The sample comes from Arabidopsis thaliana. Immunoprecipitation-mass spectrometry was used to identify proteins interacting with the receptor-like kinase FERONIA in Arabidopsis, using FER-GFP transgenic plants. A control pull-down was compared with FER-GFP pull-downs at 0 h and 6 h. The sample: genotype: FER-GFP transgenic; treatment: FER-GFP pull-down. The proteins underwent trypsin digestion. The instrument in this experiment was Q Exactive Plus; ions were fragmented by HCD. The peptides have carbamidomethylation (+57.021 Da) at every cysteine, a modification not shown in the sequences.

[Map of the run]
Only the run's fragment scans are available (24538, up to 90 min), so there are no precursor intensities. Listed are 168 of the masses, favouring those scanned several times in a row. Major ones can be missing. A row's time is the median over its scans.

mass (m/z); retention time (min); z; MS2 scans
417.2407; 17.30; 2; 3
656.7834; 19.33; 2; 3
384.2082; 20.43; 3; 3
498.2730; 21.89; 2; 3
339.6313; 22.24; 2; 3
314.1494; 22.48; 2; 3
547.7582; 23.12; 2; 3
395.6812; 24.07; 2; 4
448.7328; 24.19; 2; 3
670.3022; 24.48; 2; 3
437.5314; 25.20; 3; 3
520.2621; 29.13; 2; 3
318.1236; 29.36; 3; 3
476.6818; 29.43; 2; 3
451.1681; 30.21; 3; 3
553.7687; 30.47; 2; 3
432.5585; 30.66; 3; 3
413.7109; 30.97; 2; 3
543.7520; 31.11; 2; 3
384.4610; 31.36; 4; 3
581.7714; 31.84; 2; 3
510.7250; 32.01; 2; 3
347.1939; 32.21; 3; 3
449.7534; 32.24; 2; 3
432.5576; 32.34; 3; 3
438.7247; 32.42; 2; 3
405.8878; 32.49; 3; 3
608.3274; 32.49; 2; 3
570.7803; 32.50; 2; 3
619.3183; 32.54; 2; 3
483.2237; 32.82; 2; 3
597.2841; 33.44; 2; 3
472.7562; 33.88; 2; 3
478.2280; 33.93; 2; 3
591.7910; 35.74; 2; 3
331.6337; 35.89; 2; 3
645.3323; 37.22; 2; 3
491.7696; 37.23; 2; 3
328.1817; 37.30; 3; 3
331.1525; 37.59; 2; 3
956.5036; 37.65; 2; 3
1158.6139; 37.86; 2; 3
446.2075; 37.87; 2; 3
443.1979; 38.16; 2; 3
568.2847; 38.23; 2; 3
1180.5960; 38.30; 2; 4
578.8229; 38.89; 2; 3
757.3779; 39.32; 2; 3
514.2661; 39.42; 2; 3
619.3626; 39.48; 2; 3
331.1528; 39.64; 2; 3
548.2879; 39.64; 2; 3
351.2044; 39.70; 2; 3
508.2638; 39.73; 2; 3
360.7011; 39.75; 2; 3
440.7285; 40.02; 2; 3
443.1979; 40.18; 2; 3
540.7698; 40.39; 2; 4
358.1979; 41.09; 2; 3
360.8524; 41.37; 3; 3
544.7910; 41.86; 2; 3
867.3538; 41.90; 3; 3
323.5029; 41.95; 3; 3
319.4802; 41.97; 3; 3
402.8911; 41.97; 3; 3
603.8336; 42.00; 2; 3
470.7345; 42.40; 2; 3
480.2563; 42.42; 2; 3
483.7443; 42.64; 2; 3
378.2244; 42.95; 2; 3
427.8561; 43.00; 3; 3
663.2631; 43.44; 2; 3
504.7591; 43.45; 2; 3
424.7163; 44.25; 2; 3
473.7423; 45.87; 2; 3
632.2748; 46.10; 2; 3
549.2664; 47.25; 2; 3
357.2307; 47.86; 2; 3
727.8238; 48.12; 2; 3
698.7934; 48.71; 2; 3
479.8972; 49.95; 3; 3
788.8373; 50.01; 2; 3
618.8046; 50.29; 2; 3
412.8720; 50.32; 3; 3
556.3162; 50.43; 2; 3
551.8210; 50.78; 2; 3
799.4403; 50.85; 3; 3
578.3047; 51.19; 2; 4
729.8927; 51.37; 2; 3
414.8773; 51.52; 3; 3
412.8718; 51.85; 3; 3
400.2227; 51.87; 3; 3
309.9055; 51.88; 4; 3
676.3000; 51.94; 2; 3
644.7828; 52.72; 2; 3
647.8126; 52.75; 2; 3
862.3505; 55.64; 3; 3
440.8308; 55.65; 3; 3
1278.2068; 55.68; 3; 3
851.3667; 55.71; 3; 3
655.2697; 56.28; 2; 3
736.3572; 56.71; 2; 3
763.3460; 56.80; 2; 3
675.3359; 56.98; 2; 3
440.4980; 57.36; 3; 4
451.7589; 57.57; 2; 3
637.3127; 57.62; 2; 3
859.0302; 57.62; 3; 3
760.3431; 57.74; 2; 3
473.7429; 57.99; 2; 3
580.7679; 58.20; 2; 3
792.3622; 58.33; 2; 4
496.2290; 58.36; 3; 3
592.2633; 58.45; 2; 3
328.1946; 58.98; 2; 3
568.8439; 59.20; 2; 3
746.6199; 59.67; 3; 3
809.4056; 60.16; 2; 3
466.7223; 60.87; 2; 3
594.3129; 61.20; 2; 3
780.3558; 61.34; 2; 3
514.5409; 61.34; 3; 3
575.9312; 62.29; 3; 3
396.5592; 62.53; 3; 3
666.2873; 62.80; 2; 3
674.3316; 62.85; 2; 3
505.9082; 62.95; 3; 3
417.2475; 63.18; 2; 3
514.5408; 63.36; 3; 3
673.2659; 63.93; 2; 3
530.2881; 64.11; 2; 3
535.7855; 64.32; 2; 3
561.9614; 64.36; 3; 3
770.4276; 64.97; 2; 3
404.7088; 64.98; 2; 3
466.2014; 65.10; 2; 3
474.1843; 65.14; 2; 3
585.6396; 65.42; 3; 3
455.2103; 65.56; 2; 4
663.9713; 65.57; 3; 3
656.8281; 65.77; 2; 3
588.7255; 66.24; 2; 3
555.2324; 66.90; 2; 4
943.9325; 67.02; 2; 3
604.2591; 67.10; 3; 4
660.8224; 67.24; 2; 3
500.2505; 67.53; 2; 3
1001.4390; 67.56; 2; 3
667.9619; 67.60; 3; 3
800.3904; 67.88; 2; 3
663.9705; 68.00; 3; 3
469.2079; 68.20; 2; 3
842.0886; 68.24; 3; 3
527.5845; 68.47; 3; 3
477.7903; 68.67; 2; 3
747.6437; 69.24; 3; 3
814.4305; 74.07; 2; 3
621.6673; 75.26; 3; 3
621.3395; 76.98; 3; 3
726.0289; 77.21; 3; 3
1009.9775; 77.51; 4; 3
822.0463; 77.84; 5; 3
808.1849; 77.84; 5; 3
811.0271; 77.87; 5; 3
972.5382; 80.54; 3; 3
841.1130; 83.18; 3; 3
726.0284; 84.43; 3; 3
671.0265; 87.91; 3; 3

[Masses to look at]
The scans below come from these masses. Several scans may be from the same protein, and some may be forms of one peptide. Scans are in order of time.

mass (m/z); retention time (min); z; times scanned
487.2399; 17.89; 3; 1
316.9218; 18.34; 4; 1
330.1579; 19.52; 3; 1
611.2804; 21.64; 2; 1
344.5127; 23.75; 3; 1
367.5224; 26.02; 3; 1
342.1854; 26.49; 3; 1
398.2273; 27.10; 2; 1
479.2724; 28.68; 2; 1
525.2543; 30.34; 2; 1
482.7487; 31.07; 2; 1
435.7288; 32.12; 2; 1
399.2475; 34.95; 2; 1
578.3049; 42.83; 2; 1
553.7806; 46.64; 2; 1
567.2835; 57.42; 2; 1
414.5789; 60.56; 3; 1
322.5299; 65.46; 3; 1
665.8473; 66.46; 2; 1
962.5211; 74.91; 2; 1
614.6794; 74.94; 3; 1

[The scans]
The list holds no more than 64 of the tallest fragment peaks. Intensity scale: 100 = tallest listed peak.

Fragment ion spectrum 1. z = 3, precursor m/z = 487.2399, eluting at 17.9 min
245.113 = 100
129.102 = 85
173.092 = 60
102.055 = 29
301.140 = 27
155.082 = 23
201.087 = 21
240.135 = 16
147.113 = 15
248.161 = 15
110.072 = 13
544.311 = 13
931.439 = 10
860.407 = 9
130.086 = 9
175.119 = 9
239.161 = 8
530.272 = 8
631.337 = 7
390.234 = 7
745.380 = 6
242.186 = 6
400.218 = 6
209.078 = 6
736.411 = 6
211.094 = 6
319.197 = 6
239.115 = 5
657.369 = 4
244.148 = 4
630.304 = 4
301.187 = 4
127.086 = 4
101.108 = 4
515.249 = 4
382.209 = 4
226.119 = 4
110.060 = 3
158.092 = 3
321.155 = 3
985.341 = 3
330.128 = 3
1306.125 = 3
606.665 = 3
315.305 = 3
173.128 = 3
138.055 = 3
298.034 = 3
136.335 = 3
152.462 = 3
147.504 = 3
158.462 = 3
Top candidate: AEAEKADNSGPAATK (prob. 99%)
From: Small ribosomal subunit protein RACK1z (RACK1A, O24456)
Assigned peaks: immonium K 101.108, immonium E 102.055, y1-H2O 129.102, y1-NH3 130.086, y1 147.113, a2 173.092, b2 201.087, int GPA 226.119, int PAA 240.135, y5++ 244.148, y2 248.161, y3-H2O 301.187, y3 319.197, int EAE 330.128, y4 390.234, int AEKA 400.218, y11++ 530.272, y6 544.311, y13++ 630.304, y7 631.337, y8 745.380, y9 860.407, y10 931.439

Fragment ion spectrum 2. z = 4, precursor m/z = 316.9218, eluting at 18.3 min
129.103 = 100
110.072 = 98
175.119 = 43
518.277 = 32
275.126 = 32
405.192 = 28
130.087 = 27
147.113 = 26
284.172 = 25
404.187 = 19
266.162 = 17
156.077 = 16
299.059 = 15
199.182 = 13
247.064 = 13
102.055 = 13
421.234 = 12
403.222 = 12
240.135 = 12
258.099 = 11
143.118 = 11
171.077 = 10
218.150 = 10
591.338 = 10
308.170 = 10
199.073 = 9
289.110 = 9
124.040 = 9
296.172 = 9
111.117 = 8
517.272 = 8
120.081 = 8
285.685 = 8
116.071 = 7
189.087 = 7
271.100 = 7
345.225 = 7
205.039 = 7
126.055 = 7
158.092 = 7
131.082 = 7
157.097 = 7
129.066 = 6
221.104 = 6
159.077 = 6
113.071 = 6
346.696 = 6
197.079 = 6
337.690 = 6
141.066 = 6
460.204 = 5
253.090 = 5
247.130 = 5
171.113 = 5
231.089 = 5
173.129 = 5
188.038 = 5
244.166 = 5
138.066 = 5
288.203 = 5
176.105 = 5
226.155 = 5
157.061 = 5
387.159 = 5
Top candidate: LKESDTGLHHK (prob. 99%)
From: Protein REDUCED CHLOROPLAST COVERAGE 1 (REC1, F4HS99)
Assigned peaks: immonium E 102.055, immonium H 110.072, y1-H2O 129.103, y1-NH3 130.087, y1 147.113, y2-H2O 266.162, y2 284.172, y5++ 296.172, int GLH 308.170, y6-H2O++ 337.690, y6++ 346.696, y3-H2O 403.222, y3 421.234, int KESD 460.204, y5 591.338

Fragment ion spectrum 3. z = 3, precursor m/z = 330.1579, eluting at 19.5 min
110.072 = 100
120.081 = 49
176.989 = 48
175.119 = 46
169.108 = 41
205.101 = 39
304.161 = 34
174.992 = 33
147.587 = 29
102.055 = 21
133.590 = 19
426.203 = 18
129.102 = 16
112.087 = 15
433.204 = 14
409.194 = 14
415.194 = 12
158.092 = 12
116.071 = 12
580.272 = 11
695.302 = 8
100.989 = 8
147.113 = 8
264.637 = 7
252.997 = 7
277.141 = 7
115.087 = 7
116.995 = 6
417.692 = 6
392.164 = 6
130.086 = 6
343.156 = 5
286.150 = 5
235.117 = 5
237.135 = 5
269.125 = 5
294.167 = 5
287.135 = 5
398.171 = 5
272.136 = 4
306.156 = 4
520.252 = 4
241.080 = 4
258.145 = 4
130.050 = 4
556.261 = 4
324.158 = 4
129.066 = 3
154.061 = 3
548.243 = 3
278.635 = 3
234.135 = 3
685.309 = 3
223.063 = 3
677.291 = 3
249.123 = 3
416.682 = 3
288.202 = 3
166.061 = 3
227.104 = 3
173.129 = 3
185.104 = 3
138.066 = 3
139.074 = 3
Top candidate: HRDFEER (prob. 99%)
From: Ribonuclease TUDOR 1 (TSN1, Q8VZG7) (or a close relative)
Assigned peaks: immonium E 102.055, immonium H 110.072, immonium R-NH3 112.087, immonium F 120.081, b2-NH3++ 139.074, b2++ 147.587, y1-NH3 158.092, y1 175.119, b3++ 205.101, int RD 272.136, b2-NH3 277.141, b4++ 278.635, y2-H2O 286.150, y2-NH3 287.135, b2 294.167, y2 304.161, precursor-H2O+++ 324.158, b5++ 343.156, b3-NH3 392.164, b3 409.194, y3-H2O 415.194, y6-NH3++ 417.692, y6++ 426.203, y3 433.204, int RDFE 548.243, b4 556.261, y4 580.272, y5-H2O 677.291, b5 685.309, y5 695.302

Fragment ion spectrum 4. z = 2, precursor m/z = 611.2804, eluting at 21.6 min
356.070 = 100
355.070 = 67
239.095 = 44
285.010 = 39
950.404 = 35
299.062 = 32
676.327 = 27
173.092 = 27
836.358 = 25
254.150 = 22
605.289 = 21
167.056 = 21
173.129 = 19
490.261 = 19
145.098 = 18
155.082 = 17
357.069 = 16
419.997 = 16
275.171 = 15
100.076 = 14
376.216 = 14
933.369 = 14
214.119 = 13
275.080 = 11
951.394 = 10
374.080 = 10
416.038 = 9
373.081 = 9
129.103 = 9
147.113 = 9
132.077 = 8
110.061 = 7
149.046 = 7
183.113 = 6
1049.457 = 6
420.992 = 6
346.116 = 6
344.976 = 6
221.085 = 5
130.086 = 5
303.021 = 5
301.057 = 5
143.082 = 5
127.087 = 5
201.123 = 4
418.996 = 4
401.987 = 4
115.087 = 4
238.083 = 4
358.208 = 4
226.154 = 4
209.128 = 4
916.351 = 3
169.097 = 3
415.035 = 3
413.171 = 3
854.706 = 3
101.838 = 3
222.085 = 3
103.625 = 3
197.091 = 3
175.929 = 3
Top candidate: ATVNCADNTGAK (prob. 99%)
From: Large ribosomal subunit protein uL14x/uL14z/uL14y (RPL23A, P49690)
Assigned peaks: y1-H2O 129.103, y1-NH3 130.086, a2 145.098, y1 147.113, b2-H2O 155.082, b2 173.092, y2-NH3 201.123, b3-H2O 254.150, y3 275.171, int NCA 346.116, y4-H2O 358.208, y4 376.216, y5 490.261, y6 605.289, y7 676.327, y8 836.358, y9-NH3 933.369, y9 950.404, y10 1049.457

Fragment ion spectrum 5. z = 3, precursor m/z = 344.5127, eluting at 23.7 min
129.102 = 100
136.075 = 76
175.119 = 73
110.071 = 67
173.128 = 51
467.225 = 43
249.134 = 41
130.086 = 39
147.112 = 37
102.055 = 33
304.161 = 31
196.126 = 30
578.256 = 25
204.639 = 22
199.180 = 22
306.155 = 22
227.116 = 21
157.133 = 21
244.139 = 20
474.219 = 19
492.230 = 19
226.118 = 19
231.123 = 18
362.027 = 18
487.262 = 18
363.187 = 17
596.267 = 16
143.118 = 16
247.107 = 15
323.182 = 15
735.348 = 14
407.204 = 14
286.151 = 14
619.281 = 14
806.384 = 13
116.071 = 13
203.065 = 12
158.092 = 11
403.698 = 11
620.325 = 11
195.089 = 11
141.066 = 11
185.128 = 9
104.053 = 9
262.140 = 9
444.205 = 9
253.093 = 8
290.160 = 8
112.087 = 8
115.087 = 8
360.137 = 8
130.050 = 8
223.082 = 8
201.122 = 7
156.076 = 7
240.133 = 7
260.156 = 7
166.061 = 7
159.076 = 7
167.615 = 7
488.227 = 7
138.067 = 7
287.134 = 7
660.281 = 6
Top candidate: KHGIEYER (prob. 99%)
From: hypothetical protein (AT9943_LOCUS3214, A0A7G2E0W2)
Assigned peaks: immonium E 102.055, immonium H 110.071, immonium R-NH3 112.087, immonium Y 136.075, y1-NH3 158.092, y1 175.119, b2-NH3 249.134, y2-H2O 286.151, y2-NH3 287.134, y2 304.161, b3-NH3 306.155, b3 323.182, y3 467.225, y4-H2O 578.256, y4 596.267
Likely also present: ILADKETDK (3+, m/z 344.86): y1 147.112, y2 262.140, y3 363.187, y4 492.230, y5 620.325, y6 735.348, y7 806.384

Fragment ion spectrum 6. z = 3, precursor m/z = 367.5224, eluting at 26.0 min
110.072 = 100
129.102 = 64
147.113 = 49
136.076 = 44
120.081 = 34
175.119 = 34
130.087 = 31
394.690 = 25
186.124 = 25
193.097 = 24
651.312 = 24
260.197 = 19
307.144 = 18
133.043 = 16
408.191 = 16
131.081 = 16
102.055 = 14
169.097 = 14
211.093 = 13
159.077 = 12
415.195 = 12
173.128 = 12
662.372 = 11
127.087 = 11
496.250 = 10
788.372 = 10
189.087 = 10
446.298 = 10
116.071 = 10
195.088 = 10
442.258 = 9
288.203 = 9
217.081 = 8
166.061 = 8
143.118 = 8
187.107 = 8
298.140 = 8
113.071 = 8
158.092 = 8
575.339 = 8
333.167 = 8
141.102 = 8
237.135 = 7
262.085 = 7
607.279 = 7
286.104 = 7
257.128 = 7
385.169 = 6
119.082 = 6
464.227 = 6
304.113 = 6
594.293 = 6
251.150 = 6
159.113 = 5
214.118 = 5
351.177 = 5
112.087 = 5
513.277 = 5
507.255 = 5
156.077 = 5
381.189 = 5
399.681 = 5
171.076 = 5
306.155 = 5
Top candidate: VNVHGSVTCK (prob. 99%)
From: hypothetical protein (AT9943_LOCUS14298, A0A7G2EWY5)
Assigned peaks: immonium H 110.072, y1-H2O 129.102, y1-NH3 130.087, immonium C(cam) 133.043, y1 147.113, a2 186.124, b2 214.118, y2 307.144, int NVH 351.177, int VHGS 381.189, y7++ 394.690, y3 408.191, y4 507.255, y6 651.312, y7 788.372

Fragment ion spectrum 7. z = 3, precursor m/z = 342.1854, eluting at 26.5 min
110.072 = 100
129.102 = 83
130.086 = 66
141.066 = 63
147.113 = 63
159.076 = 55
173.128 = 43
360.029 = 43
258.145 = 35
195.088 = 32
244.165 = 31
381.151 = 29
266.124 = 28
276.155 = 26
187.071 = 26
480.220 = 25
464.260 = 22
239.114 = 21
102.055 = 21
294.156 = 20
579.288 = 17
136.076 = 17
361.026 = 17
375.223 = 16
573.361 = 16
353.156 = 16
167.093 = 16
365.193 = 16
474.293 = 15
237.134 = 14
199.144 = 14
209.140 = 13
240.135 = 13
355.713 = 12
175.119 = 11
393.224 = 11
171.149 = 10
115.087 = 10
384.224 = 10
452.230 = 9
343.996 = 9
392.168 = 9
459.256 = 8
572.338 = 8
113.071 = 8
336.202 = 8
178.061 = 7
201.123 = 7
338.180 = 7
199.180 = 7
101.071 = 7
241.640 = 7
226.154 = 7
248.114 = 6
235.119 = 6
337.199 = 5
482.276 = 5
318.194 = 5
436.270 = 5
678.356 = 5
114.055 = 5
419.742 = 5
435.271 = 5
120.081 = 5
Top candidate: ADAGHVVVEK (prob. 99%)
From: Chloroplast stem-loop binding protein of 41 kDa a, chloroplastic (CSP41A, Q9LYA9)
Assigned peaks: immonium E 102.055, immonium H 110.072, y1-H2O 129.102, y1-NH3 130.086, y1 147.113, a2 159.076, b2 187.071, y2-H2O 258.145, int AGH 266.124, y2 276.155, int GHV 294.156, int HVV 336.202, y6++ 355.713, int AGHV 365.193, y3 375.223, int DAGH 381.151, y7++ 384.224, int GHVV 393.224, y8++ 419.742, int HVVV 435.271, y4 474.293, y5 573.361

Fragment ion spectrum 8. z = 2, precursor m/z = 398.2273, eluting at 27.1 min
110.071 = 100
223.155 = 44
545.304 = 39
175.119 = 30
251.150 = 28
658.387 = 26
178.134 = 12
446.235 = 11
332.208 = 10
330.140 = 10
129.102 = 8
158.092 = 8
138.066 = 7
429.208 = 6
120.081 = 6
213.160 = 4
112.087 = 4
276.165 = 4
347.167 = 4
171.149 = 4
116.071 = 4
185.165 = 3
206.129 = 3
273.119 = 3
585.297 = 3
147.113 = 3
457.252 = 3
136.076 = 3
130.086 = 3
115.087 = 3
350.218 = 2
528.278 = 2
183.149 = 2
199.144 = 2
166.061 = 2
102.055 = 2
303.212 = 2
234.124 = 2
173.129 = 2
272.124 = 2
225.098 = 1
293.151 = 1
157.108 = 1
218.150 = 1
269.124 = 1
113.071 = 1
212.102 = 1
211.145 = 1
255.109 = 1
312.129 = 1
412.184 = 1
Top candidate: HLVVGDR (prob. 99%)
From: Sorbitol dehydrogenase (SDH, Q9FJ95)
Assigned peaks: immonium H 110.071, immonium R-NH3 112.087, y1-H2O 157.108, y1-NH3 158.092, int VV-CO 171.149, y1 175.119, int LV-CO 185.165, int VV 199.144, int LV 213.160, a2 223.155, b2 251.150, int VGD 272.124, y2-NH3 273.119, y3-NH3 330.140, b3-H2O 332.208, y3 347.167, b3 350.218, y4-NH3 429.208, y4 446.235, y5-NH3 528.278, y5 545.304, y6 658.387

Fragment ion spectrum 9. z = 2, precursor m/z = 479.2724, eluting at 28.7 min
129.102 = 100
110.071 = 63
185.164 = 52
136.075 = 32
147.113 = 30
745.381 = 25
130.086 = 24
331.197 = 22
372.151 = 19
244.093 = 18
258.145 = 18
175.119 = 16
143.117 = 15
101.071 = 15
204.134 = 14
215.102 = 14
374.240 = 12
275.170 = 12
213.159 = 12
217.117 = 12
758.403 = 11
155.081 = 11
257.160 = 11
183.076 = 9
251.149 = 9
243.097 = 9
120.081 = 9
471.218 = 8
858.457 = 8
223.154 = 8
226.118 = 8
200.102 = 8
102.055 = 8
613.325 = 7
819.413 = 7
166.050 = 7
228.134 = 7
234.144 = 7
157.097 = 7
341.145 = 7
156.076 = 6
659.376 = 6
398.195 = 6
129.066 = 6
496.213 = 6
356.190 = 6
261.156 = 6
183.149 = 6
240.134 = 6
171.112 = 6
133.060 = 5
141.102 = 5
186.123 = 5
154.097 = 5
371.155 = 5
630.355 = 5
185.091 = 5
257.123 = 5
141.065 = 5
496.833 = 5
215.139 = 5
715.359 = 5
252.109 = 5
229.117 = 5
Top candidate: VLDQQVQK (prob. 99%)
From: 12S seed storage protein CRC (CRC, Q96318)
Assigned peaks: immonium Q 101.071, y1-H2O 129.102, y1-NH3 130.086, y1 147.113, a2 185.164, b2 213.159, y2-H2O 257.160, y2-NH3 258.145, y2 275.170, int QQV 356.190, int DQQ 372.151, y3 374.240, int DQQV 471.218, y5-NH3 613.325, y5 630.355, y6 745.381, y7 858.457

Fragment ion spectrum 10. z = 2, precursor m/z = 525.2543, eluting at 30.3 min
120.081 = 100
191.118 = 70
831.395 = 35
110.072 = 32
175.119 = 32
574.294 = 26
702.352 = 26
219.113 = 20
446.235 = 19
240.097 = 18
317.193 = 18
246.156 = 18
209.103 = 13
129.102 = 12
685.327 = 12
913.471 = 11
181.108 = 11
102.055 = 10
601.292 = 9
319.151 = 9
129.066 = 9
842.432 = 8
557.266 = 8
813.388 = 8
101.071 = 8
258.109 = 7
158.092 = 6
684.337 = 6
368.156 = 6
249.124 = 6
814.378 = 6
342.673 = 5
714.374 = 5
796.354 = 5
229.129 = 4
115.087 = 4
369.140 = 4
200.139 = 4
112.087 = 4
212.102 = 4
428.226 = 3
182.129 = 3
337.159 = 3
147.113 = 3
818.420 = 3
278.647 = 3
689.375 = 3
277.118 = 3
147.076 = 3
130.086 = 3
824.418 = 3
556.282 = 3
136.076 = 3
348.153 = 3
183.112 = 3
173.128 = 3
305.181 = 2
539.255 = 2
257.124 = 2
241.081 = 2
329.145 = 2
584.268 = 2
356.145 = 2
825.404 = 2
Top candidate: AFEQQEAAR (prob. 99%)
From: Protein REDUCED CHLOROPLAST COVERAGE 1 (REC1, F4HS99)
Assigned peaks: immonium Q 101.071, immonium E 102.055, immonium R-NH3 112.087, immonium F 120.081, y1-NH3 158.092, y1 175.119, a2 191.118, b2 219.113, y2-NH3 229.129, int EQ-H2O 240.097, y2 246.156, int FE-CO 249.124, int QQ 257.124, int EQ 258.109, int FE 277.118, y5-H2O++ 278.647, y3 317.193, int QEA 329.145, y6-H2O++ 342.673, b3 348.153, y4-H2O 428.226, y4 446.235, y5-H2O 556.282, y5-NH3 557.266, y5 574.294, y6-H2O 684.337, y6-NH3 685.327, y6 702.352, y7-H2O 813.388, y7 831.395

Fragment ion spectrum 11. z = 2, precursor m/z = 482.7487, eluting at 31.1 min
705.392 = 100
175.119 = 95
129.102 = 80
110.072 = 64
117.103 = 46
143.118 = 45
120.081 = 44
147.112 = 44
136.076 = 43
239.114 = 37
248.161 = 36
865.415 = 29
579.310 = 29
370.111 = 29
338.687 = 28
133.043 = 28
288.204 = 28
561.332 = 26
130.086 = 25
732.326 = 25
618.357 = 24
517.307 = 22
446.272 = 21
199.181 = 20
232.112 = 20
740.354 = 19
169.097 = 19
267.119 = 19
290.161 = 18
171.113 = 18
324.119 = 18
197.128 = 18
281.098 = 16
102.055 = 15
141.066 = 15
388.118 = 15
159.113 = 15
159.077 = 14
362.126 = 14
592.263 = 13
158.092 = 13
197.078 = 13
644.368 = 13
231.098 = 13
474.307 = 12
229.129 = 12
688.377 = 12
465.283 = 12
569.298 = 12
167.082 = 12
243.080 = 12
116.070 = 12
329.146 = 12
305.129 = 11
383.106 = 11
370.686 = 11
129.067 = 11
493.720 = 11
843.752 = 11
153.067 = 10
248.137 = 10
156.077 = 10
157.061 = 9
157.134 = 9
Top candidate: VCSTASIAR (prob. 99%)
From: 26S proteasome non-ATPase regulatory subunit 3 homolog B (RPN3B, Q9LQR8)
Assigned peaks: immonium C(cam) 133.043, y1-NH3 158.092, y1 175.119, y2-NH3 229.129, a2 232.112, y4 446.272, y5 517.307, y6 618.357, y7 705.392, y8 865.415

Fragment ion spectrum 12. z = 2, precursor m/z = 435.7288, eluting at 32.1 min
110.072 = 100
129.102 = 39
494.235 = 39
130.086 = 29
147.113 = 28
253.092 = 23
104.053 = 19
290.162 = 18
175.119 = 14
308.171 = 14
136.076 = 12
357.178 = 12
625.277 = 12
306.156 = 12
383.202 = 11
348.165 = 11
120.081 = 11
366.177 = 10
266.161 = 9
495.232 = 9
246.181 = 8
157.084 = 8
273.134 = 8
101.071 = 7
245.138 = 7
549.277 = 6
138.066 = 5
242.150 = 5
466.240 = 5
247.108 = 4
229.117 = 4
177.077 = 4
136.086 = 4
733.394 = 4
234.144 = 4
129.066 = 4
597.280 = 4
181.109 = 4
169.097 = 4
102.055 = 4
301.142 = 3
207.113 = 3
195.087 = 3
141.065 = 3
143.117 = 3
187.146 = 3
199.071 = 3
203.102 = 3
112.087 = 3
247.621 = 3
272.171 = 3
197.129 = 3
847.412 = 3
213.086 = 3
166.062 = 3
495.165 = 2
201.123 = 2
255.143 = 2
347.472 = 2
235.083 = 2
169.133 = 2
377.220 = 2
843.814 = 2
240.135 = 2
Top candidate: HDLQMVK (prob. 99%)
From: Prohibitin-2, mitochondrial (PHB2, Q9ZNT7)
Assigned peaks: immonium Q 101.071, immonium M 104.053, immonium H 110.072, y1-H2O 129.102, y1-NH3 130.086, y1 147.113, int DL-CO 201.123, int DL 229.117, b2-H2O 235.083, int LQ 242.150, y2 246.181, b4++ 247.621, b2 253.092, b3-H2O 348.165, int DLQ 357.178, b3 366.177, y3 377.220, a4 466.240, b4 494.235, a5 597.280, b5 625.277, y6 733.394

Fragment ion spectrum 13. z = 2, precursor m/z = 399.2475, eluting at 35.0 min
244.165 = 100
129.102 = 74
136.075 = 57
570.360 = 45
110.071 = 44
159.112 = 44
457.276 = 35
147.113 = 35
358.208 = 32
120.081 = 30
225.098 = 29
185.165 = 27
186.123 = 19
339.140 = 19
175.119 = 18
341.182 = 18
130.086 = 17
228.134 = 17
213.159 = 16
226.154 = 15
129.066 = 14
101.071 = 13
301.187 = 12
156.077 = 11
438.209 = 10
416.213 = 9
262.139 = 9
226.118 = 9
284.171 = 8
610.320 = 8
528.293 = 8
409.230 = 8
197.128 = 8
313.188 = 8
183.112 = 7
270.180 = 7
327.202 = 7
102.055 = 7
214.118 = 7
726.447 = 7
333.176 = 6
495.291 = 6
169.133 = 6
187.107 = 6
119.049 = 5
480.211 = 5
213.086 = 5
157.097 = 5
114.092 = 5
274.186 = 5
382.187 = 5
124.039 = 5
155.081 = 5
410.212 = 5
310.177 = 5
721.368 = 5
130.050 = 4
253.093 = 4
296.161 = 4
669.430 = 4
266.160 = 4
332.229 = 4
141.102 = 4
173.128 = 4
Top candidate: AGVIVNPK (prob. 99%)
From: Large ribosomal subunit protein uL14x/uL14z/uL14y (RPL23A, P49690)
Assigned peaks: a2 101.071, b2 129.066, y1-H2O 129.102, y1-NH3 130.086, y1 147.113, y2-H2O 226.154, b3 228.134, y2 244.165, int GVI 270.180, int IVN 327.202, y3-NH3 341.182, y3 358.208, y4 457.276, y5 570.360, y6 669.430, y7 726.447

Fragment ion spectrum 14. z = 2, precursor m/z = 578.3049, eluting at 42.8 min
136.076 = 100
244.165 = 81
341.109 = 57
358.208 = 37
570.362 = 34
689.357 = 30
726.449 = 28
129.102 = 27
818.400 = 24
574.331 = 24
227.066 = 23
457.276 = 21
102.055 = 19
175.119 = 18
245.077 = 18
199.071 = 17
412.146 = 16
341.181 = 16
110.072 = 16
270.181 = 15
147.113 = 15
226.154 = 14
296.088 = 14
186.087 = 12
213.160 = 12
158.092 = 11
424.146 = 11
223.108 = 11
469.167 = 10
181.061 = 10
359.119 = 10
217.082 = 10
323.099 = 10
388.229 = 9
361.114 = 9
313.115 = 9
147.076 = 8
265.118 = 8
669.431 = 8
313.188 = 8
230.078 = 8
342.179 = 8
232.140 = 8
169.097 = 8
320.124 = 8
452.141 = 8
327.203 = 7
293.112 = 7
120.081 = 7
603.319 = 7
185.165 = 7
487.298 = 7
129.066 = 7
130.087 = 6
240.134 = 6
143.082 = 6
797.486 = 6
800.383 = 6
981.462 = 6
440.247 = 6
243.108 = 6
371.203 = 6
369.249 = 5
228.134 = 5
Compared with scan 13, this peptide measures about 358.11 Da heavier. Shared peaks include that scan's y1, y2, y3, y4, y5, y6 and y7.
Top candidate: EDNAGVIVNPK (prob. 99%)
From: Large ribosomal subunit protein uL14x/uL14z/uL14y (RPL23A, P49690)
Assigned peaks: a1 102.055, int AG 129.066, y1-H2O 129.102, y1-NH3 130.087, y1 147.113, int NA-CO 158.092, int VI-CO 185.165, int NA 186.087, int VI 213.160, a2 217.082, y2-H2O 226.154, b2-H2O 227.066, int AGV 228.134, int DN 230.078, int NAG 243.108, y2 244.165, b2 245.077, int GVI 270.181, int IVN 327.203, b3-H2O 341.109, y3-NH3 341.181, int NAGV 342.179, y3 358.208, b3 359.119, int GVIV 369.249, b4-H2O 412.146, y4-NH3 440.247, y4 457.276, b5-H2O 469.167, y5 570.362, y6 669.431, y7 726.449, y8 797.486

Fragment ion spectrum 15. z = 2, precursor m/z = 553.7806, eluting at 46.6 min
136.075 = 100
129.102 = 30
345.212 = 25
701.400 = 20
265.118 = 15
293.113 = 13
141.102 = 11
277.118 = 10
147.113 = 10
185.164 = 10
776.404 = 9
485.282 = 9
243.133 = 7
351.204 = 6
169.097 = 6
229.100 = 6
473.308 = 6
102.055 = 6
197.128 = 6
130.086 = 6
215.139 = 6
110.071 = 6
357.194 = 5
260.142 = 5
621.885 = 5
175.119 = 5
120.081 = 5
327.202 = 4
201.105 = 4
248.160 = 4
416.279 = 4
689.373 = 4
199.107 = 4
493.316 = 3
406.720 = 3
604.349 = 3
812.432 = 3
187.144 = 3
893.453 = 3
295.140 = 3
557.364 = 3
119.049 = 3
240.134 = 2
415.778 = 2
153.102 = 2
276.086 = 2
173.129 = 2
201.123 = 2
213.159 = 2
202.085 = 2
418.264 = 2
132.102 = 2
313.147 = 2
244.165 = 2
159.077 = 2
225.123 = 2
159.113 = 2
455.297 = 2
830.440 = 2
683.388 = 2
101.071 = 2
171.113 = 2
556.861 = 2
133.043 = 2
Top candidate: [+42.0106]-AYEPMKPTK (prob. 99%)
From: Small ribosomal subunit protein uS10y (RPS20B, Q9STY6)
Assigned peaks: immonium E 102.055, y1-H2O 129.102, y1-NH3 130.086, immonium Y 136.075, y1 147.113, int PT-CO 171.113, int PT 199.107, int PM-CO 201.105, int PM 229.100, y2 248.160, int MK 260.142, int YE-CO 265.118, b2 277.118, int YE 293.113, y3-H2O 327.202, y3 345.212, y6++ 351.204, int PMK 357.194, y7-H2O++ 406.720, y4-H2O 455.297, y4 473.308, y5 604.349, y6-H2O 683.388, y6 701.400, y7-H2O 812.432, y7 830.440

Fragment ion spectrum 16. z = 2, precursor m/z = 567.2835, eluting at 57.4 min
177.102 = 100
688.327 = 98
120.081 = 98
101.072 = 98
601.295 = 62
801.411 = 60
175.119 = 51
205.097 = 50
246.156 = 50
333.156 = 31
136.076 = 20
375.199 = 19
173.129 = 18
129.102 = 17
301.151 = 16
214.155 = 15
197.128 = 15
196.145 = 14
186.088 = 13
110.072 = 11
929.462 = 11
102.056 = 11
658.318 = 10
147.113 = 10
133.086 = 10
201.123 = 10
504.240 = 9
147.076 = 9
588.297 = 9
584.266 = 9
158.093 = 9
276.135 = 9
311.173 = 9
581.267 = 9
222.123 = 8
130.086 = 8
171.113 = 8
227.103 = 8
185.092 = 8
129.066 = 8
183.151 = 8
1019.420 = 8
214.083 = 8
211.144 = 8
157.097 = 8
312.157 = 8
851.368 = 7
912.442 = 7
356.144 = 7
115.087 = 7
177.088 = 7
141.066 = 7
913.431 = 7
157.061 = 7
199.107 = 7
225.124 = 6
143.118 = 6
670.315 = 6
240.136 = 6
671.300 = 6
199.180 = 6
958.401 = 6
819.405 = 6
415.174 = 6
Top candidate: GFQISPEEAR (prob. 99%)
From: 12S seed storage protein CRC (CRC, Q96318) (or a close relative)
Assigned peaks: immonium Q 101.072, immonium E 102.056, immonium F 120.081, int SP-CO 157.097, y1-NH3 158.093, int IS-CO 173.129, y1 175.119, a2 177.102, int SP 185.092, int PE-CO 199.107, int IS 201.123, b2 205.097, int PE 227.103, y2 246.156, int FQ 276.135, y5++ 301.151, b3 333.156, int PEE 356.144, y3 375.199, y4 504.240, y5-NH3 584.266, y5 601.295, y6-H2O 670.315, y6-NH3 671.300, y6 688.327, y7 801.411, y8-NH3 912.442, y8 929.462

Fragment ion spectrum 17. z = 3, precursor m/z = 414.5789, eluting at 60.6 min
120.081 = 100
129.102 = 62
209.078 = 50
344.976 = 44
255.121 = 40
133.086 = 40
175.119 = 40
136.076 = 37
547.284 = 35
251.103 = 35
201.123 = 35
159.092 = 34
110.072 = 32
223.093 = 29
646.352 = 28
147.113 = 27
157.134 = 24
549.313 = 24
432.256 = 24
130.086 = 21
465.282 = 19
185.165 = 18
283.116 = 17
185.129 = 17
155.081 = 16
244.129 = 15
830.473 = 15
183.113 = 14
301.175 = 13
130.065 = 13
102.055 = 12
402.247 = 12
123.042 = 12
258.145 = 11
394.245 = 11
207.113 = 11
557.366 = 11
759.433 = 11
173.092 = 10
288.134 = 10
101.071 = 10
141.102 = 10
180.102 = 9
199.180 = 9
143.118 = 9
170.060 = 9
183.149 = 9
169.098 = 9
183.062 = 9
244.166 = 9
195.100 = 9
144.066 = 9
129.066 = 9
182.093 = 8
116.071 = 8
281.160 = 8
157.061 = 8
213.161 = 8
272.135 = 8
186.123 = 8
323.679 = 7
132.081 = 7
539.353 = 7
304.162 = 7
Top candidate: QAVIALVDKER (prob. 99%)
From: Cullin-1 (AT9943_LOCUS14653, A0A7G2EVP4)
Assigned peaks: a1 101.071, immonium E 102.055, y1 175.119, b2-H2O 182.093, b3-H2O 281.160, y2 304.162, y5++ 323.679, b4-H2O 394.245, y3 432.256, b5-H2O 465.282, y4 547.284, y5 646.352, y6 759.433, y7 830.473

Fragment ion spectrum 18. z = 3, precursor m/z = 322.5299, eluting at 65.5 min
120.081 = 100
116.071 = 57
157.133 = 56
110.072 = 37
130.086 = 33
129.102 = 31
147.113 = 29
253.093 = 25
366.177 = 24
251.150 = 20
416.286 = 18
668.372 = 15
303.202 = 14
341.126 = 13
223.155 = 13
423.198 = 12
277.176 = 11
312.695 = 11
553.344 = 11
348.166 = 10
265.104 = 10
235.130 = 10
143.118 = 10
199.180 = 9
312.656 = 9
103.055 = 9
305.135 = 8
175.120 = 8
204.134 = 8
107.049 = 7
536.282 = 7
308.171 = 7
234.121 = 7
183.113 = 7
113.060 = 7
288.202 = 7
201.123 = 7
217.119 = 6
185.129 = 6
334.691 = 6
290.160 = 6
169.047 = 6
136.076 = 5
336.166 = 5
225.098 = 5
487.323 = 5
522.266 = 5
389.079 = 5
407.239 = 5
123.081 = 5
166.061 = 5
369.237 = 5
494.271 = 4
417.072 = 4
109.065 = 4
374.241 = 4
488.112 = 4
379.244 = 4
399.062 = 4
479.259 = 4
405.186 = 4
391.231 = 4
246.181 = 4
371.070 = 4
Top candidate: ALLDHLGVK (prob. 99%)
From: Cullin-1 (AT9943_LOCUS14653, A0A7G2EVP4)
Assigned peaks: immonium H 110.072, y1-H2O 129.102, y1-NH3 130.086, y1 147.113, a2 157.133, b2 185.129, y2 246.181, y5++ 277.176, y3 303.202, int HLG 308.171, y6++ 334.691, int LDH 366.177, y7++ 391.231, int HLGV 407.239, y4 416.286, int DHLG 423.198, int LLDH 479.259, y5 553.344, y6 668.372

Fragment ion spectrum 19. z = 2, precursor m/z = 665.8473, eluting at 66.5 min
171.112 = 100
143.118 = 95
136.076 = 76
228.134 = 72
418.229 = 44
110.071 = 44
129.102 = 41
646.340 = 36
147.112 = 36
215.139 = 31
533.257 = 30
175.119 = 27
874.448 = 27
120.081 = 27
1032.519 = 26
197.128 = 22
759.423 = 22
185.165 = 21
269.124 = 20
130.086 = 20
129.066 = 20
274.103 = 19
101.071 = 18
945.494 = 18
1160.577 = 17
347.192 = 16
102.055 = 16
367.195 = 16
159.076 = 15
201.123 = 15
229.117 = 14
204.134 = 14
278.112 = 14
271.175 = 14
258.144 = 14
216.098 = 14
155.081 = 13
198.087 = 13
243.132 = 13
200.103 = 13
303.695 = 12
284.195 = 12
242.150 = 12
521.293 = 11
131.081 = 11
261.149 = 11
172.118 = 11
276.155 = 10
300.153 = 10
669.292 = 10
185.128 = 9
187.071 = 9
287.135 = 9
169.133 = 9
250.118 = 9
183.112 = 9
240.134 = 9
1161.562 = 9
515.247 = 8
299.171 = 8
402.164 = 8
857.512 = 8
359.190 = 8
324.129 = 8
Top candidate: VAGASADILDAAEK (prob. 99%)
From: Nodulin-related protein 2 (At1g13930, Q9XI93)
Assigned peaks: int AG-CO 101.071, immonium E 102.055, int AG 129.066, y1-H2O 129.102, y1-NH3 130.086, int AS-CO 131.081, a2 143.118, y1 147.112, int AS 159.076, b2 171.112, b2 M+1 172.118, int AD 187.071, int GAS-H2O 198.087, int AGA 200.103, int DI-CO 201.123, int GAS 216.098, b3 228.134, int DI 229.117, y2-H2O 258.144, a4 271.175, int SAD 274.103, y2 276.155, int AGAS 287.135, b4 299.171, int ADI 300.153, y3 347.192, y4 418.229, y5-H2O 515.247, y5 533.257, y6 646.340, y7 759.423, y8 874.448, y9 945.494, y10 1032.519, y12 1160.577

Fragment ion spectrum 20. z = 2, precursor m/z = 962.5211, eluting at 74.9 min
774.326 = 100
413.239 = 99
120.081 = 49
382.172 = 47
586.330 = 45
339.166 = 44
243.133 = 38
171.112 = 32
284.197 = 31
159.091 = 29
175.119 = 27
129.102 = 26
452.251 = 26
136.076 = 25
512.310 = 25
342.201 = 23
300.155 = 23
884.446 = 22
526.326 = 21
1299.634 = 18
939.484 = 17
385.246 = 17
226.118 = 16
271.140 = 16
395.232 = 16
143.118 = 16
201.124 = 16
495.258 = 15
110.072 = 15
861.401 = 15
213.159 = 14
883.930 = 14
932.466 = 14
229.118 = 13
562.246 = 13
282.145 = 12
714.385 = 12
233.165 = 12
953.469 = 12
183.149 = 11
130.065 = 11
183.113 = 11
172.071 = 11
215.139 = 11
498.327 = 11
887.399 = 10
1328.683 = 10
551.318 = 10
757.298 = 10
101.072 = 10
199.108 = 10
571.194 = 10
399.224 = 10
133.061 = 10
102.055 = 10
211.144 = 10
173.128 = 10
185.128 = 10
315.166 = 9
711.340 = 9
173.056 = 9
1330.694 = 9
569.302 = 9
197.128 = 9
Top candidate: AVIEVLPTTLIPDDNEGK (prob. 90%)
From: Phosphoribulokinase, chloroplastic (At1g32060, P25697)
Assigned peaks: immonium E 102.055, y1-H2O 129.102, a2 143.118, b2 171.112, int PTT-H2O 282.145, b3 284.197, int PTT 300.155, y3-H2O 315.166, int VIE 342.201, a4 385.246, b4-H2O 395.232, b4 413.239, b5 512.310, int PTTLI 526.326, y5 562.246, y7-NH3 757.298, y7 774.326, y12 1299.634

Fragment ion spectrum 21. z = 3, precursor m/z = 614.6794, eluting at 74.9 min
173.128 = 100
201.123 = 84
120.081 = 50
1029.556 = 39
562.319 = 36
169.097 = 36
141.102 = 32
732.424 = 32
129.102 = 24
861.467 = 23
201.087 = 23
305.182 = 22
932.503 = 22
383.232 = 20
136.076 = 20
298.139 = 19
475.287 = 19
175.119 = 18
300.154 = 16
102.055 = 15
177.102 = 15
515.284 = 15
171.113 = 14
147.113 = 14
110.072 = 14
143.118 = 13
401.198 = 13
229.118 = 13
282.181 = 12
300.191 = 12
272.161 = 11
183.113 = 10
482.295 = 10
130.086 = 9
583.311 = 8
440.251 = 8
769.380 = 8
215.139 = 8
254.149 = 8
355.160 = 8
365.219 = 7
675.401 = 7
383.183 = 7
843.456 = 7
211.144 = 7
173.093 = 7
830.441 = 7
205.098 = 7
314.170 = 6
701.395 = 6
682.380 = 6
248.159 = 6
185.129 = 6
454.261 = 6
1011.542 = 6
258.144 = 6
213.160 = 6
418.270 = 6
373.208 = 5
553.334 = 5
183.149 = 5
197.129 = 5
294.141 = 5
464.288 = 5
Top candidate: SLVTVAEIPAEGLSGLGTK (prob. 99%)
From: Large ribosomal subunit protein eL31z (RPL31A, Q9SLL7) (or a close relative)
Assigned peaks: immonium E 102.055, y1-H2O 129.102, y1-NH3 130.086, int PA-CO 141.102, int VA-CO 143.118, y1 147.113, int PA 169.097, int VA 171.113, int AE-CO 173.093, a2 173.128, b2-H2O 183.113, int IP-CO 183.149, int AE 201.087, b2 201.123, int IP 211.144, int LV 213.160, y2 248.159, int TVA-H2O 254.149, int GLS 258.144, int TVA 272.161, b3-H2O 282.181, int PAE 298.139, int VAE 300.154, b3 300.191, y3 305.182, int AEI 314.170, int PAEG 355.160, b4-H2O 383.232, y4 418.270, y5 475.287, b5-H2O 482.295, y11++ 515.284, b6-H2O 553.334, y6 562.319, y7 675.401, b7-H2O 682.380, y8 732.424, y9-H2O 843.456, y9 861.467, y10 932.503, y11-H2O 1011.542, y11 1029.556

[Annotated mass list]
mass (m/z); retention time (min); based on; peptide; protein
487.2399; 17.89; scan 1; AEAEKADNSGPAATK; RACK1A
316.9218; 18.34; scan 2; LKESDTGLHHK; REC1
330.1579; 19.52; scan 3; HRDFEER; TSN1 (or a close relative)
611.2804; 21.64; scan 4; ATVNCADNTGAK; RPL23A
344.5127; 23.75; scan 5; KHGIEYER; hypothetical protein (A0A7G2E0W2)
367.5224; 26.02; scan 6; VNVHGSVTCK; hypothetical protein (A0A7G2EWY5)
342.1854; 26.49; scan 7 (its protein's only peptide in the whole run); ADAGHVVVEK; CSP41A (rests on one peptide)
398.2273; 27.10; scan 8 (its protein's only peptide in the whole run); HLVVGDR; SDH (rests on one peptide)
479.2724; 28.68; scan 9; VLDQQVQK; CRC
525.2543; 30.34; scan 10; AFEQQEAAR; REC1
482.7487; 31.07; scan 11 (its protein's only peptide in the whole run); VCSTASIAR; RPN3B (rests on one peptide)
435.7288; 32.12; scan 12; HDLQMVK; PHB2
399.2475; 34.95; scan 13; AGVIVNPK; RPL23A
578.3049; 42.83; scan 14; EDNAGVIVNPK; RPL23A
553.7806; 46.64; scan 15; [+42.0106]-AYEPMKPTK; RPS20B
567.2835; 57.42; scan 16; GFQISPEEAR; CRC (or a close relative)
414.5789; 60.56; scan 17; QAVIALVDKER; Cullin-1 (A0A7G2EVP4)
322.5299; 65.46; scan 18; ALLDHLGVK; Cullin-1 (A0A7G2EVP4)
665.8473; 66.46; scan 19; VAGASADILDAAEK; At1g13930
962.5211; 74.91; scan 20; AVIEVLPTTLIPDDNEGK; At1g32060
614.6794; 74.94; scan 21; SLVTVAEIPAEGLSGLGTK; RPL31A (or a close relative)

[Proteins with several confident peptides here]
- Scans 2 and 10: 2 peptides of Protein REDUCED CHLOROPLAST COVERAGE 1 (REC1, F4HS99). These scans cover residues 658-668 and 1103-1111 of its 1797 residues.
- Scans 4, 13 and 14: 3 peptides of Large ribosomal subunit protein uL14x/uL14z/uL14y (RPL23A, P49690). These scans cover residues 24-35 and 99-109 of its 140 residues.
- Scans 9 and 16: 2 peptides of 12S seed storage protein CRC (CRC, Q96318). These scans cover residues 424-431 and 486-495 of its 524 residues. 1 of the peptides could also come from a close relative.
- Scans 17 and 18: 2 peptides of Cullin-1 (AT9943_LOCUS14653, A0A7G2EVP4). These scans cover residues 150-160 and 898-906 of its 1007 residues.